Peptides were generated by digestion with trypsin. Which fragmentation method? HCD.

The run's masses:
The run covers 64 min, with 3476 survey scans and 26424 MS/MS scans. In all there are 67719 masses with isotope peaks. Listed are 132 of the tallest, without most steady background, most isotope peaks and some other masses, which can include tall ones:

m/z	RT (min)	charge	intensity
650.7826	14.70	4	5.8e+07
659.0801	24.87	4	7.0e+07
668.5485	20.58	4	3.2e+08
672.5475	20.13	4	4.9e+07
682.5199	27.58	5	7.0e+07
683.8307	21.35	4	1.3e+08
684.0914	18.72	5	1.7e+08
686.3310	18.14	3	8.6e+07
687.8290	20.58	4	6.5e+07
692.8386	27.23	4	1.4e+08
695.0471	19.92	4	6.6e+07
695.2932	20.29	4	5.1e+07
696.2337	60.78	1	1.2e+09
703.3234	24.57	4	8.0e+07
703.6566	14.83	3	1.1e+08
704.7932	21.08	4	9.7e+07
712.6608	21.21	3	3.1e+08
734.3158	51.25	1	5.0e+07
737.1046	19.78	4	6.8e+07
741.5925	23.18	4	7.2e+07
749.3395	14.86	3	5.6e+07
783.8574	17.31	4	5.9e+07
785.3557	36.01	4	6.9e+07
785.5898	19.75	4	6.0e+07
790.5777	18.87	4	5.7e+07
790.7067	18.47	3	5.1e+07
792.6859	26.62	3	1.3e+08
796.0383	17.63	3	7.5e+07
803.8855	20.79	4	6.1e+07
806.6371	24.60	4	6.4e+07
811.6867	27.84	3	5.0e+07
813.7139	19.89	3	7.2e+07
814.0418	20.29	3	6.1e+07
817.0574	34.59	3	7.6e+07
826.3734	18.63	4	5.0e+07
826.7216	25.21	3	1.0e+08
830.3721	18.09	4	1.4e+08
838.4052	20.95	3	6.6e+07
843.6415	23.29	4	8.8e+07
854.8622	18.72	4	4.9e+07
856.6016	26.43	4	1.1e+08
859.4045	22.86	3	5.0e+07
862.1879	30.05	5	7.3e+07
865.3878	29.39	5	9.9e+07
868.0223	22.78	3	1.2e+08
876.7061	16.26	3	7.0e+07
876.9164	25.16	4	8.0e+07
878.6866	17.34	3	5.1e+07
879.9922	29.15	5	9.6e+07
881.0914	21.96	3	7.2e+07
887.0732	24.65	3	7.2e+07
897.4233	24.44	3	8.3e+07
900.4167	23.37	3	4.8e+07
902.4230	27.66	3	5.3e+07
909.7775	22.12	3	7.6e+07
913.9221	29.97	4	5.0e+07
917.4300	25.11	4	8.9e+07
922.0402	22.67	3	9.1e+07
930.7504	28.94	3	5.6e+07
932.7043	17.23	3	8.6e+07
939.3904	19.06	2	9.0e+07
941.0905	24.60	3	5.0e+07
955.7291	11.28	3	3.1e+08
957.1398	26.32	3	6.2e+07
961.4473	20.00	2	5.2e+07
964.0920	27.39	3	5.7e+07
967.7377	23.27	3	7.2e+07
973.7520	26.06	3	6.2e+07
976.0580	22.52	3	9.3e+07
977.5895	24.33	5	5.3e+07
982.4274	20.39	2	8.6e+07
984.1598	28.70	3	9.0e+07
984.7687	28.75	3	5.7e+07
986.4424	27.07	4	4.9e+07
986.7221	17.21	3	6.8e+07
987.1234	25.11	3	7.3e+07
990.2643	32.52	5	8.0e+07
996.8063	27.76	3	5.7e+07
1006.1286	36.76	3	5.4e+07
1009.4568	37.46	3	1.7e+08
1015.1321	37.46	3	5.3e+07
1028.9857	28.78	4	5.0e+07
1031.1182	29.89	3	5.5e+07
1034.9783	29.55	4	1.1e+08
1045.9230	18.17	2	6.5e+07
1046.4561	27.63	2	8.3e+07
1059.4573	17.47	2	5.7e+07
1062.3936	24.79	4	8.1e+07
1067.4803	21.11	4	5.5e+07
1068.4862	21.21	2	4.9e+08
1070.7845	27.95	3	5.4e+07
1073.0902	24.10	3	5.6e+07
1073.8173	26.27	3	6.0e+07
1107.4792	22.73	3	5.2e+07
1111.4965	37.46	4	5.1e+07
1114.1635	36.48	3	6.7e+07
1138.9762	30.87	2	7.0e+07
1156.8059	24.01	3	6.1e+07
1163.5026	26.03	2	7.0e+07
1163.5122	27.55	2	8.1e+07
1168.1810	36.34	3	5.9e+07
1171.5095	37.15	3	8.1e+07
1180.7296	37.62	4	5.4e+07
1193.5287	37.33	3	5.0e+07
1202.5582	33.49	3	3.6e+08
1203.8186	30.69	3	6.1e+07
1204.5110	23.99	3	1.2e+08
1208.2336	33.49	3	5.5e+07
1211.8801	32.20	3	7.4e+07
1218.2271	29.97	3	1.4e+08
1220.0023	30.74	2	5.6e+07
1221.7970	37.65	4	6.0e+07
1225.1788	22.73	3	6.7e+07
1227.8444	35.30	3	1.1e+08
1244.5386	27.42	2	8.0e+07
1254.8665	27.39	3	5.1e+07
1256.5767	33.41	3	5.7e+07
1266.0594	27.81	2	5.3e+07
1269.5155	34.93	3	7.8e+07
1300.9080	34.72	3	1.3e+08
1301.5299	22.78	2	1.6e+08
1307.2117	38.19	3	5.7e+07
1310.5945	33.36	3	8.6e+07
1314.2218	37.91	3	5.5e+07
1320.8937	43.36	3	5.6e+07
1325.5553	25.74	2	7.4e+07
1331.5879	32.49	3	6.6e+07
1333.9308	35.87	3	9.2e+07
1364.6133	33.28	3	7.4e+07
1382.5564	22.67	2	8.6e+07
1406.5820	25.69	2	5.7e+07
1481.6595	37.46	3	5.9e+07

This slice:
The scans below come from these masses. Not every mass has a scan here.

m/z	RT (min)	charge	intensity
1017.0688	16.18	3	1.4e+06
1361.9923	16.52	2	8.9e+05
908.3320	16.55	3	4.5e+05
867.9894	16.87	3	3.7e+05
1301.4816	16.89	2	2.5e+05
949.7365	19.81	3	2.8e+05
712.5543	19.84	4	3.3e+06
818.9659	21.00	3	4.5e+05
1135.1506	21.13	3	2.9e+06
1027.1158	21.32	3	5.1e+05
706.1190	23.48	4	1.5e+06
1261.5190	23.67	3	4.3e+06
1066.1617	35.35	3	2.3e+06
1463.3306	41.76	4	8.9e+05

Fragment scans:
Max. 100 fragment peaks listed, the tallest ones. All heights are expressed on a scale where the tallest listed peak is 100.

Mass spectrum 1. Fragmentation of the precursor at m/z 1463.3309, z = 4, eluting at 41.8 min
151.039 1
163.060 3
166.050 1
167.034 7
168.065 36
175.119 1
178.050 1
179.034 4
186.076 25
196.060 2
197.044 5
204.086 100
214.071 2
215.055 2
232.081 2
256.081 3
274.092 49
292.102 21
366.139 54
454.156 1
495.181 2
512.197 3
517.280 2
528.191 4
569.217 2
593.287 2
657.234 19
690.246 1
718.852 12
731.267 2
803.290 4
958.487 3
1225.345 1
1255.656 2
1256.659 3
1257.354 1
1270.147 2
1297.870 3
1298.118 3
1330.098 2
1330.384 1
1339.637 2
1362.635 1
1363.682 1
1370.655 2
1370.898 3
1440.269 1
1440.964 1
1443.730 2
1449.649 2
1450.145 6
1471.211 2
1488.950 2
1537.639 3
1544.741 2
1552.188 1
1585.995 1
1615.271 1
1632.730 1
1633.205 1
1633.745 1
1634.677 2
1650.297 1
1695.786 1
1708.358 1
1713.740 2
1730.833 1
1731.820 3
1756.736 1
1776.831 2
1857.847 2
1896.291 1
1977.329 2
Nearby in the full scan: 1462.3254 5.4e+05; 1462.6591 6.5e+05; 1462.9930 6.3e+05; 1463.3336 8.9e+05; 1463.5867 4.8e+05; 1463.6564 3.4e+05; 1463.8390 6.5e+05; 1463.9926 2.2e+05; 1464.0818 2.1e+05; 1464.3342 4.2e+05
Call: no reliable match

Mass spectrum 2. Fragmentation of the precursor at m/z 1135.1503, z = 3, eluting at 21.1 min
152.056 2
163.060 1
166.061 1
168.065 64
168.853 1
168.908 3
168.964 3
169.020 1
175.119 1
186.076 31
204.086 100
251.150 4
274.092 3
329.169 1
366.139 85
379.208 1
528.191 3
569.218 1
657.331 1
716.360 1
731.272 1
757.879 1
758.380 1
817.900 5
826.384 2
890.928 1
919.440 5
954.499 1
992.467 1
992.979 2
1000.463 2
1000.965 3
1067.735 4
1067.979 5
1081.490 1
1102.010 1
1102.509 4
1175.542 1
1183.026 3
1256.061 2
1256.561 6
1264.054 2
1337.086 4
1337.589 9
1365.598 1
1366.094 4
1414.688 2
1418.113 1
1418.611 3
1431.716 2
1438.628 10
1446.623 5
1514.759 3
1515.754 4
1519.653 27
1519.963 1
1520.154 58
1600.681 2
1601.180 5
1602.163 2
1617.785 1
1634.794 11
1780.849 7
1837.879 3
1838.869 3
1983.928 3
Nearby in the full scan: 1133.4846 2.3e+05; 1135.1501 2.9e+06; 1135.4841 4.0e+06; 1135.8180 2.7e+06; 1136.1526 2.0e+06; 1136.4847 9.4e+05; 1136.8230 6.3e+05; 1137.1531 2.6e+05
Call: IHQN[Glycan:HexNAc5Hex5Fuc1]ITYQVC[Carbamidomethyl]R
Estimated confidence: 90%
Identified fragments: HexNAc-2H2O (168.065), y1 (175.119), HexNAc-H2O (186.076), HexNAc (204.086), b2 (251.150), HexHexNAc (366.139), b3 (379.208), Hex2HexNAc (528.191), Y0++ (716.360), Y1++ (817.900), y6 (826.384), Y1+Fuc++ (890.928), Y2++ (919.440), Y2+Fuc++ (992.467), Y3++ (1000.463), Y3++ M+1 (1000.965), Y4++ (1081.490), Y0 (1431.716), Y1 (1634.794), Y1+Fuc (1780.849), Y2 (1837.879), Y2 M+1 (1838.869), Y2+Fuc (1983.928)

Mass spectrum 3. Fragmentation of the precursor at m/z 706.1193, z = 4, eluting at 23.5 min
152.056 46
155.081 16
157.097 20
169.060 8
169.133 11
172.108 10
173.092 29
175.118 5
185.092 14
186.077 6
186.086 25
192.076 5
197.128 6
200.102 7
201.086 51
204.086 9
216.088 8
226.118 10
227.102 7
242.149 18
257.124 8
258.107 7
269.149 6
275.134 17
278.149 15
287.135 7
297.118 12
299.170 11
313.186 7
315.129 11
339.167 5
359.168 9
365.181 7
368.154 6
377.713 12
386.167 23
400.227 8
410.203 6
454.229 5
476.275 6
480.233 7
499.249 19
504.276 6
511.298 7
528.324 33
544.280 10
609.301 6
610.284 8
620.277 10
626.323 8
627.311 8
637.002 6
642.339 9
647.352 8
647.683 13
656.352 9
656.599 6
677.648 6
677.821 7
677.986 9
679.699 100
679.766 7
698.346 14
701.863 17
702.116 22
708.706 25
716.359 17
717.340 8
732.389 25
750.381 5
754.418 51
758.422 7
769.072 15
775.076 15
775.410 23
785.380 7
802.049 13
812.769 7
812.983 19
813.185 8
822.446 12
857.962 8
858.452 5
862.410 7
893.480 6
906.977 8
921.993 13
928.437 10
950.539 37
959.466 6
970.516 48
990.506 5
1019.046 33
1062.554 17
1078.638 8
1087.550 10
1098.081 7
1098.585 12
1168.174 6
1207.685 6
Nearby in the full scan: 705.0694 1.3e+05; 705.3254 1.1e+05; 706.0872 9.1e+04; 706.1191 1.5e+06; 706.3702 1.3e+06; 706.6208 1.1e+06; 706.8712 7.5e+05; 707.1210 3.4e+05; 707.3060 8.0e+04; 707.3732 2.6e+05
Call: AEGQLQASPPGAAEGHLEKPVPEPQRK
Estimated confidence: 99%
Identified fragments: int. PG (155.081), int. SP-CO (157.097), int. PV-CO (169.133), int. QA-CO (172.108), a2 (173.092), int. SP (185.092), int. GQ (186.086), int. PV (197.128), int. QA (200.102), b2 (201.086), int. PQ (226.118), int. PE (227.102), int. QL (242.149), b3 (258.107), int. QAS (287.135), int. EGQ-H2O (297.118), int. GQL (299.170), int. LQA (313.186), int. EGQ (315.129), int. SPPG (339.167), b4-H2O (368.154), y6++ (377.713), b4 (386.167), b5 (499.249), y4-NH3 (511.298), y4 (528.324), b6-H2O (609.301), b6-NH3 (610.284), b6 (627.311), y18+++ (647.352), y18+++ M+1 (647.683), y19+++ (679.699), b7 (698.346), precursor-NH3++++ (701.863), precursor-NH3++++ M+1 (702.116), y20+++ (708.706), y21+++ (732.389), y6 (754.418), y22+++ (775.076), y22+++ M+1 (775.410), b8 (785.380), y23+++ (812.769), y14++ (822.446), y15++ (857.962), y16++ (893.480), y17++ (921.993), y8 (950.539), y18++ (970.516), y19++ (1019.046), y20++ (1062.554), y9 (1078.638), y21++ (1098.081), y21++ M+1 (1098.585), y10 (1207.685)

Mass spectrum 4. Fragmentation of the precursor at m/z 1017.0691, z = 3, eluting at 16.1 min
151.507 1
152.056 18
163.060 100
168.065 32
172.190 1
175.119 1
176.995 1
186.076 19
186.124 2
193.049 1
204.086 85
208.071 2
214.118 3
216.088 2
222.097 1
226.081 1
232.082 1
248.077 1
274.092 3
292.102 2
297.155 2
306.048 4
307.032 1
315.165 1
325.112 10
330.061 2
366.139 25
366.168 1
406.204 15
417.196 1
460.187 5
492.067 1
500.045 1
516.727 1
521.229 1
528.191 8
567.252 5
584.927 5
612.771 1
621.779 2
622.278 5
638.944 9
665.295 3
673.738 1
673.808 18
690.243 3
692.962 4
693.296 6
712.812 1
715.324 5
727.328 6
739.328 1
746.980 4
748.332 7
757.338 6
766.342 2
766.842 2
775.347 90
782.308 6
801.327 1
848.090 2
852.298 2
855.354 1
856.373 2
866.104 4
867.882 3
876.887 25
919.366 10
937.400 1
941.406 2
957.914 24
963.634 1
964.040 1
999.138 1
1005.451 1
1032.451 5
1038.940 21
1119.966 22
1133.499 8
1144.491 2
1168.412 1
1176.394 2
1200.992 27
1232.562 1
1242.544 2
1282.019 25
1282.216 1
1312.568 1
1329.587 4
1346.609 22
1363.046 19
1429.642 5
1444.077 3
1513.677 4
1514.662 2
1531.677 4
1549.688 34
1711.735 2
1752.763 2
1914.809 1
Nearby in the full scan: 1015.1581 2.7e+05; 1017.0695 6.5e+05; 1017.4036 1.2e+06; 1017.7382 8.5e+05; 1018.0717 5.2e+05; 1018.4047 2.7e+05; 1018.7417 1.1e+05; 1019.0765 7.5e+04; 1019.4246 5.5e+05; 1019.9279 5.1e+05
Call: NVTLHC[Carbamidomethyl]TDGSSR with an N-glycan of about 1703 Da, composition not settled
Estimated confidence: 90%
Identified fragments: HexNAc-2H2O (168.065), y1 (175.119), HexNAc-H2O (186.076), a2 (186.124), HexNAc (204.086), b2 (214.118), b3-H2O (297.155), b3 (315.165), HexHexNAc (366.139), y4 (406.204), y8++ (460.187), y9++ (516.727), y5 (521.229), Hex2HexNAc (528.191), y10++ (567.252), Y2+++ (584.927), y6 (622.278), Y3+++ (638.944), Y0++ (673.808), Y4+++ (692.962), Y4+++ M+1 (693.296), Y5+++ (746.980), Y1++ (775.347), y7 (782.308), Y2++ (876.887), y8 (919.366), b8 (941.406), Y3++ (957.914), y9 (1032.451), Y4++ (1038.940), Y5++ (1119.966), y10 (1133.499), y11 (1232.562), Y0 (1346.609), Y1 (1549.688), Y2 (1752.763), Y3 (1914.809)

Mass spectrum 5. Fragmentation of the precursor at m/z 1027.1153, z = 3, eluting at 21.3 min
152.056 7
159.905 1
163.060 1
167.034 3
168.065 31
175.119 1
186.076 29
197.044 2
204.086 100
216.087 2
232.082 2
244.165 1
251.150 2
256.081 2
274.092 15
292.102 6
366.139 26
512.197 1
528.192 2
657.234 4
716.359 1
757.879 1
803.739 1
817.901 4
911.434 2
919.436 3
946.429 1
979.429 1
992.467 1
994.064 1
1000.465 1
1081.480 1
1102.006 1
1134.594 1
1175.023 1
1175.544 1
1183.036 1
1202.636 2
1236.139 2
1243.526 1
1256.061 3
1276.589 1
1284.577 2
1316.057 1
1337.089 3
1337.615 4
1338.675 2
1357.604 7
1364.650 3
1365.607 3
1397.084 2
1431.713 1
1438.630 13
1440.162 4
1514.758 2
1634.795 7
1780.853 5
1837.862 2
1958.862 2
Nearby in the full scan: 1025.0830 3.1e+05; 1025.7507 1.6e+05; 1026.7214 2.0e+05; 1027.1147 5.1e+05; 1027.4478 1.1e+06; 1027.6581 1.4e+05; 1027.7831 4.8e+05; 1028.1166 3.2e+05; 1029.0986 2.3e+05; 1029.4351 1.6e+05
Call: IHQNITYQVC[Carbamidomethyl]R with an N-glycan of about 1648 Da, composition not settled
Estimated confidence: 90%
Identified fragments: HexNAc-2H2O (168.065), y1 (175.119), HexNAc-H2O (186.076), HexNAc (204.086), b2 (251.150), HexHexNAc (366.139), HexHexNAcFuc (512.197), Hex2HexNAc (528.192), Y0++ (716.359), Y1++ (817.901), Y2++ (919.436), Y2+Fuc++ (992.467), Y3++ (1000.465), Y4++ (1081.480), Y0 (1431.713), Y1 (1634.795), Y1+Fuc (1780.853), Y2 (1837.862)

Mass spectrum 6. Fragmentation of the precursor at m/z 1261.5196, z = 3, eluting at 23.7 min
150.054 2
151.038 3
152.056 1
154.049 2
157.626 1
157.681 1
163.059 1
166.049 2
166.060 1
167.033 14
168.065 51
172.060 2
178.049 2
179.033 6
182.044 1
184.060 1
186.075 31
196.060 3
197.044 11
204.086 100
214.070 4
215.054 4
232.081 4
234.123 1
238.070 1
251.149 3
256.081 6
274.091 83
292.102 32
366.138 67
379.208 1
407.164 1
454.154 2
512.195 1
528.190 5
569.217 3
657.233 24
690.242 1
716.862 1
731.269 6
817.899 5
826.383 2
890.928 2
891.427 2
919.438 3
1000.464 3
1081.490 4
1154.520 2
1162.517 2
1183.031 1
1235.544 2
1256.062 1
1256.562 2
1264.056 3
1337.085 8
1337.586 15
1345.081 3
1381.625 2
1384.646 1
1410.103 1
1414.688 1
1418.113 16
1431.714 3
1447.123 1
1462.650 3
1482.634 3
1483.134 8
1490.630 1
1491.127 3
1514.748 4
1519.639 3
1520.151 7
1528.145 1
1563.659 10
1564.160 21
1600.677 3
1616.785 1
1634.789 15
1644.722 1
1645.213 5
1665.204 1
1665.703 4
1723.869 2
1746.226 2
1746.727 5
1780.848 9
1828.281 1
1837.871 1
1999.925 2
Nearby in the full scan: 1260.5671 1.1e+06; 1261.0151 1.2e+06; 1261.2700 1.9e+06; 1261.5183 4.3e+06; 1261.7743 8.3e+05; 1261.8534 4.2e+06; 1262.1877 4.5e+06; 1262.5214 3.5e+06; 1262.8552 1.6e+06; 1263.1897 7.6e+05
Call: IHQN[Glycan:HexNAc4Hex5Fuc1NeuAc2]ITYQVC[Carbamidomethyl]R
Estimated confidence: 90%
Identified fragments: HexNAc-2H2O (168.065), HexNAc-H2O (186.075), HexNAc (204.086), b2 (251.149), NeuAc-H2O (274.091), NeuAc (292.102), HexHexNAc (366.138), b3 (379.208), HexHexNAcFuc (512.195), Hex2HexNAc (528.190), HexHexNAcNeuAc (657.233), Y1++ (817.899), y6 (826.383), Y1+Fuc++ (890.928), Y1+Fuc++ M+1 (891.427), Y2++ (919.438), Y3++ (1000.464), Y4++ (1081.490), Y5++ (1162.517), Y0 (1431.714), Y1 (1634.789), Y1+Fuc (1780.848), Y2 (1837.871), Y3 (1999.925)

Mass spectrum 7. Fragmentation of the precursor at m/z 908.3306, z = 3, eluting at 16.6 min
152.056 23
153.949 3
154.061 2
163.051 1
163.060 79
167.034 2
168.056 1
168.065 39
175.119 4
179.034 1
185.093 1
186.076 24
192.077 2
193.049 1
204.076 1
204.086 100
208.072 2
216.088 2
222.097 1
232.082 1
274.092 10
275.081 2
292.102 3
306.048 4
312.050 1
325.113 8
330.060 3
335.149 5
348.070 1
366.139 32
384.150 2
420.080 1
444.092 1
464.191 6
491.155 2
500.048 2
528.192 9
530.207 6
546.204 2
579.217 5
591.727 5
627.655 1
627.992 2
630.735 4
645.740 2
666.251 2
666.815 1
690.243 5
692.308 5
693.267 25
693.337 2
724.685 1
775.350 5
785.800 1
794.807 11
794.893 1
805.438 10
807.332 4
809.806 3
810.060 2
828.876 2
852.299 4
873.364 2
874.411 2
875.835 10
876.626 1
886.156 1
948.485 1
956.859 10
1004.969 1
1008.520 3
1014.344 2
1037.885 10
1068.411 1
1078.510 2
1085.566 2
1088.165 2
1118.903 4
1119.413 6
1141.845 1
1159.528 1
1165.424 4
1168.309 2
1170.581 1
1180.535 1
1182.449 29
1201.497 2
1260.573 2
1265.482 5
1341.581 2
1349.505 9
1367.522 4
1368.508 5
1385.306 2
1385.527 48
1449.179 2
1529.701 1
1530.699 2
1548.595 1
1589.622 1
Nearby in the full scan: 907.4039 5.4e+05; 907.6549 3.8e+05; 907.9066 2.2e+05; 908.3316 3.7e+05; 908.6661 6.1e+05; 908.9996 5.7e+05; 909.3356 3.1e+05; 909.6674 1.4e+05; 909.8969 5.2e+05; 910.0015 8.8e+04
Call: NC[Carbamidomethyl]TDIDEC[Carbamidomethyl]R carrying about 1541 Da of N-glycan of unsettled composition
Estimated confidence: 90%
Identified fragments: HexNAc-2H2O (168.065), y1 (175.119), HexNAc-H2O (186.076), HexNAc (204.086), b2 (275.081), y2 (335.149), HexHexNAc (366.139), y3 (464.191), b4 (491.155), Hex2HexNAc (528.192), Y2+++ (530.207), y4 (579.217), Y0++ (591.727), y5 (692.308), Y1++ (693.267), Y2++ (794.807), y6 (807.332), Y3++ (875.835), Y4++ (956.859), Y5++ (1037.885), y8 (1068.411), Y0 (1182.449), Y1 (1385.527)

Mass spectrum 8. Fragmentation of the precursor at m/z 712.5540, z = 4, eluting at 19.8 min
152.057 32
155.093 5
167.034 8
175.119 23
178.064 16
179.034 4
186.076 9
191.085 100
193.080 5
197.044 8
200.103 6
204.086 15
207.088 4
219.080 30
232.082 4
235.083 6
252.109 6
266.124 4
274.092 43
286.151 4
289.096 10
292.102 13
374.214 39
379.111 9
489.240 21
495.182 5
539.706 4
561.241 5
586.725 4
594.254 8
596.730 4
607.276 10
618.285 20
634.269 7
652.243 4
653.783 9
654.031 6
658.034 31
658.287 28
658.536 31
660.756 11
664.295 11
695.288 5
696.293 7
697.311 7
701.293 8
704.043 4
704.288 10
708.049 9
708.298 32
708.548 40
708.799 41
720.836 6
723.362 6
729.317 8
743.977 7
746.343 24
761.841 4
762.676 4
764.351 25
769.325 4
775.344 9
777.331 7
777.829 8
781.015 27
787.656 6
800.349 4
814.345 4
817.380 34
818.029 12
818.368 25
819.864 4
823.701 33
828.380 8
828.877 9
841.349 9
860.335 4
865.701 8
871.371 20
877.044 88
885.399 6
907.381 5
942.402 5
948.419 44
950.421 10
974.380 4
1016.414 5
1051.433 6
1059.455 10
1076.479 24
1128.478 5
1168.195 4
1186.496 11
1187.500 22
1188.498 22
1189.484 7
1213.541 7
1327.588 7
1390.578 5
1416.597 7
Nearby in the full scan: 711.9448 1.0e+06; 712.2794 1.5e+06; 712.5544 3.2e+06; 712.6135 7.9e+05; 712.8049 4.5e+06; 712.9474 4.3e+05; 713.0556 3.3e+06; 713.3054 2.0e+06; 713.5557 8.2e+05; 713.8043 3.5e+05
Call: SMC[Carbamidomethyl]QGNRDENQSINHQMAQEDAQR
Estimated confidence: 99%
Identified fragments: y1 (175.119), a2 (191.085), int. AQ (200.103), b2 (219.080), int. NH (252.109), int. HQ (266.124), y2-NH3 (286.151), int. C[Carbamidomethyl]Q (289.096), y3 (374.214), b3 (379.111), y4 (489.240), b9++ (539.706), b10++ (596.730), y10++ (607.276), y5 (618.285), b11-NH3++ (652.243), y22++++ (658.034), y22++++ M+1 (658.287), y22++++ M+2 (658.536), b11++ (660.756), y11++ (664.295), b18+++ (701.293), precursor-H2O++++ (708.049), precursor-NH3++++ (708.298), precursor-NH3++++ M+1 (708.548), precursor-NH3++++ M+2 (708.799), y12++ (720.836), y6-NH3 (729.317), b19+++ (743.977), y6 (746.343), y13++ (764.351), y20+++ (781.015), y7-NH3 (800.349), y7 (817.380), y14-NH3++ (819.864), y21+++ (823.701), y14++ (828.380), y14++ M+1 (828.877), y22+++ (877.044), y15++ (885.399), y8 (948.419), b18++ (1051.433), y9-NH3 (1059.455), y9 (1076.479), y10 (1213.541), y11 (1327.588)

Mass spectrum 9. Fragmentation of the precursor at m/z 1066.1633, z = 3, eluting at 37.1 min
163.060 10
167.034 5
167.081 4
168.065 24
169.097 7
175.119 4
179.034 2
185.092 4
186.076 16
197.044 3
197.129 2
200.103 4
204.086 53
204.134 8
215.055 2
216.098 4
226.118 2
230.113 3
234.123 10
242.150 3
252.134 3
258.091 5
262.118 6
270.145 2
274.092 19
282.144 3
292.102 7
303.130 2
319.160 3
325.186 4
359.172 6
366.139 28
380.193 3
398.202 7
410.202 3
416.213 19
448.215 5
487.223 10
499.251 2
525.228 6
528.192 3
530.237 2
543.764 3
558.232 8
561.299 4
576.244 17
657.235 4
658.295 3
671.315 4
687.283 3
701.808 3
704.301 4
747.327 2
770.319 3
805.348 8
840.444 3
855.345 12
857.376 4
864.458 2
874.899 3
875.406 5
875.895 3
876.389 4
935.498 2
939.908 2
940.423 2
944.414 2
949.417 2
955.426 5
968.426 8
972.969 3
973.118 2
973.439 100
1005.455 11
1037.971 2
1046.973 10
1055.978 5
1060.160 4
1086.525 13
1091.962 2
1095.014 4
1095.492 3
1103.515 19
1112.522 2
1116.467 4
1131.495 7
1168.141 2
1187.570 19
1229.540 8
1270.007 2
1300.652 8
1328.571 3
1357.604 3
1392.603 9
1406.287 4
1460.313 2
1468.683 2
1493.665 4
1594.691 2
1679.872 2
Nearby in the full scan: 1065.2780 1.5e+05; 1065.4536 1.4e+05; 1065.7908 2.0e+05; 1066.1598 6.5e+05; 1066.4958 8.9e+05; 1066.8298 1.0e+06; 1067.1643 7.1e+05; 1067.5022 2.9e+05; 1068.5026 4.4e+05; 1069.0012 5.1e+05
Call: NFPPSQDASGDLYTTSSQLTLPATQC[Carbamidomethyl]PDGK
Estimated confidence: 99%
Identified fragments: int. PS-H2O (167.081), int. PA (169.097), int. PS (185.092), y2 (204.134), int. SQ (216.098), int. TQ (230.113), a2 (234.123), int. QL (242.150), int. PAT-H2O (252.134), int. C[Carbamidomethyl]P (258.091), b2 (262.118), int. PAT (270.145), int. PPS (282.144), int. SSQ (303.130), y3 (319.160), b3 (359.172), y4-H2O (398.202), int. PPSQ (410.202), y4 (416.213), y9++ (487.223), int. PPSQD (525.228), y10++ (543.764), y5-H2O (558.232), y5 (576.244), b6 (671.315), y6 (704.301), y7 (805.348), b8 (857.376), y8 (876.389), b9 (944.414), y9-H2O (955.426), y9 (973.439), precursor-H2O+++ (1060.160), y10 (1086.525), y11 (1187.570), b12 (1229.540), y12 (1300.652), b13 (1392.603), b15 (1594.691)

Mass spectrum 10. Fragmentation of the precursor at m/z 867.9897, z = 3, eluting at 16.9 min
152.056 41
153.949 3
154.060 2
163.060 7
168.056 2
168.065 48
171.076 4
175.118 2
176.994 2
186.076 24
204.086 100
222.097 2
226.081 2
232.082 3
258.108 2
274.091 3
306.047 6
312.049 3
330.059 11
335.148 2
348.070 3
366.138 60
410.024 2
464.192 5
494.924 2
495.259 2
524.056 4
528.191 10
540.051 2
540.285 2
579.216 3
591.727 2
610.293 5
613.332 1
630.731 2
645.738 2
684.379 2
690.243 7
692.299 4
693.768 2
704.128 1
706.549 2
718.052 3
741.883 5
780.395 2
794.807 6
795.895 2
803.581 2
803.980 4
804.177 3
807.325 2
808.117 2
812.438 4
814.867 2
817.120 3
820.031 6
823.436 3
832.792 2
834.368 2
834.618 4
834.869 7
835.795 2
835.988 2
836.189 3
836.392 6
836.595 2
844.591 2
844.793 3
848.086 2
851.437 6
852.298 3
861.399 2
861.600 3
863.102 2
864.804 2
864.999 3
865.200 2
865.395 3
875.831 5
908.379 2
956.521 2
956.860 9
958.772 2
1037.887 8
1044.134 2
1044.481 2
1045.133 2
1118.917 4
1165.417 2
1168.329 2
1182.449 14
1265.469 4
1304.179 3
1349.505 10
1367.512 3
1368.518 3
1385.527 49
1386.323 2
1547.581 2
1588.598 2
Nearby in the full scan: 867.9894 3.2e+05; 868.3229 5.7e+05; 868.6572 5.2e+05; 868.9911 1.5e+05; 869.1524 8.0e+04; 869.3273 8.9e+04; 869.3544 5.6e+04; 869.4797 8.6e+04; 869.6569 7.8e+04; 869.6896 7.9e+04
Call: NC[Carbamidomethyl]TDIDEC[Carbamidomethyl]R, glycosylated (about 1420 Da of glycan, composition uncertain)
Estimated confidence: 90%
Identified fragments: HexNAc-2H2O (168.065), y1 (175.118), HexNAc-H2O (186.076), HexNAc (204.086), y2 (335.148), HexHexNAc (366.138), y3 (464.192), Hex2HexNAc (528.191), y4 (579.216), Y0++ (591.727), y5 (692.299), Y2++ (794.807), y6 (807.325), Y3++ (875.831), y7 (908.379), Y4++ (956.860), Y5++ (1037.887), Y0 (1182.449), Y1 (1385.527), Y2 (1588.598)

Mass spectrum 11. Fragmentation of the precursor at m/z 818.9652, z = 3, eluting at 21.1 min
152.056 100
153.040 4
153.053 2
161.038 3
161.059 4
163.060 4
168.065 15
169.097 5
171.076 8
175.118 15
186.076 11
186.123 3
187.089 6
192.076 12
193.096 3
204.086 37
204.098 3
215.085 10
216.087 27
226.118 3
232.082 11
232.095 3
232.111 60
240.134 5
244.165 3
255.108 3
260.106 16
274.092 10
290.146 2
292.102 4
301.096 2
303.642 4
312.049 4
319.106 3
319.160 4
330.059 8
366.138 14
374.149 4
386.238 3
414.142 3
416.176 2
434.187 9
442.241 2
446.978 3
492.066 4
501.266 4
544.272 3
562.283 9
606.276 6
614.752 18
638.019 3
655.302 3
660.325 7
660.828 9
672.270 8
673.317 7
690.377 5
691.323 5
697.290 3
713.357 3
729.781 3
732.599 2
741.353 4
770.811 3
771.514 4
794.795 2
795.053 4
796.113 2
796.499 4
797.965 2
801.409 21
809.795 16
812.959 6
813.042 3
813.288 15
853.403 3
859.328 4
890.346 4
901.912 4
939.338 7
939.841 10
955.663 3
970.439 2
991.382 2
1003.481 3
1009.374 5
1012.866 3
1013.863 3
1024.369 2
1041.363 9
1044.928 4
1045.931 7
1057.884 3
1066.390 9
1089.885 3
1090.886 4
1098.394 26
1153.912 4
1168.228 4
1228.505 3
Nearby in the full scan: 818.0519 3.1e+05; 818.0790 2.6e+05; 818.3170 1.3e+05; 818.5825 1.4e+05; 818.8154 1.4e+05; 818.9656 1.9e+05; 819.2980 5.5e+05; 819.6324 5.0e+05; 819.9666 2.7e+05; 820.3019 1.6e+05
Call: C[Carbamidomethyl]VNGM[Oxidation]C[Carbamidomethyl]VC[Carbamidomethyl]DDGYTGEDC[Carbamidomethyl]RDR
Estimated confidence: 99%
Identified fragments: y1 (175.118), a2 (232.111), b2 (260.106), y2 (290.146), y4++ (303.642), int. NGM[Oxidation] (319.106), b3 (374.149), b4-NH3 (414.142), y4 (606.276), y10++ (614.752), y11++ (672.270), y12++ (729.781), y18+++ (732.599), y13++ (809.795), precursor-H2O+++ (812.959), precursor-NH3+++ (813.288), y14++ (859.328), y7-NH3 (890.346), y15++ (939.338), y15++ M+1 (939.841), y8-NH3 (991.382), y17-CH4SO++ (1009.374), y16++ (1012.866), y17++ (1041.363), y18-CH4SO++ (1066.390), y18-NH3++ (1089.885), y18++ (1098.394), y10 (1228.505)

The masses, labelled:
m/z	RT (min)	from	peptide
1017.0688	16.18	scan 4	NVTLHC[Carbamidomethyl]TDGSSR, glycosylated (about 1703 Da of glycan, composition uncertain)
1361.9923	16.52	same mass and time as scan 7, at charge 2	NC[Carbamidomethyl]TDIDEC[Carbamidomethyl]R carrying about 1541 Da of N-glycan of unsettled composition
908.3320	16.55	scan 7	NC[Carbamidomethyl]TDIDEC[Carbamidomethyl]R plus an N-glycan near 1541 Da; its composition is open
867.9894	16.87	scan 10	NC[Carbamidomethyl]TDIDEC[Carbamidomethyl]R carrying about 1420 Da of N-glycan of unsettled composition
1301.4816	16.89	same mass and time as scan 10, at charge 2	NC[Carbamidomethyl]TDIDEC[Carbamidomethyl]R, glycosylated (about 1420 Da of glycan, composition uncertain)
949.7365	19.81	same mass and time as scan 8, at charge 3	SMC[Carbamidomethyl]QGNRDENQSINHQMAQEDAQR
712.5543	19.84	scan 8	SMC[Carbamidomethyl]QGNRDENQSINHQMAQEDAQR
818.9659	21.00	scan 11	C[Carbamidomethyl]VNGM[Oxidation]C[Carbamidomethyl]VC[Carbamidomethyl]DDGYTGEDC[Carbamidomethyl]RDR
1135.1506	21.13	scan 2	IHQN[Glycan:HexNAc5Hex5Fuc1]ITYQVC[Carbamidomethyl]R
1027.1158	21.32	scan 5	IHQNITYQVC[Carbamidomethyl]R carrying about 1648 Da of N-glycan of unsettled composition
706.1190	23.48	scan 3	AEGQLQASPPGAAEGHLEKPVPEPQRK
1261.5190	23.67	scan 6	IHQN[Glycan:HexNAc4Hex5Fuc1NeuAc2]ITYQVC[Carbamidomethyl]R
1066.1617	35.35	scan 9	NFPPSQDASGDLYTTSSQLTLPATQC[Carbamidomethyl]PDGK
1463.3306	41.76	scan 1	no label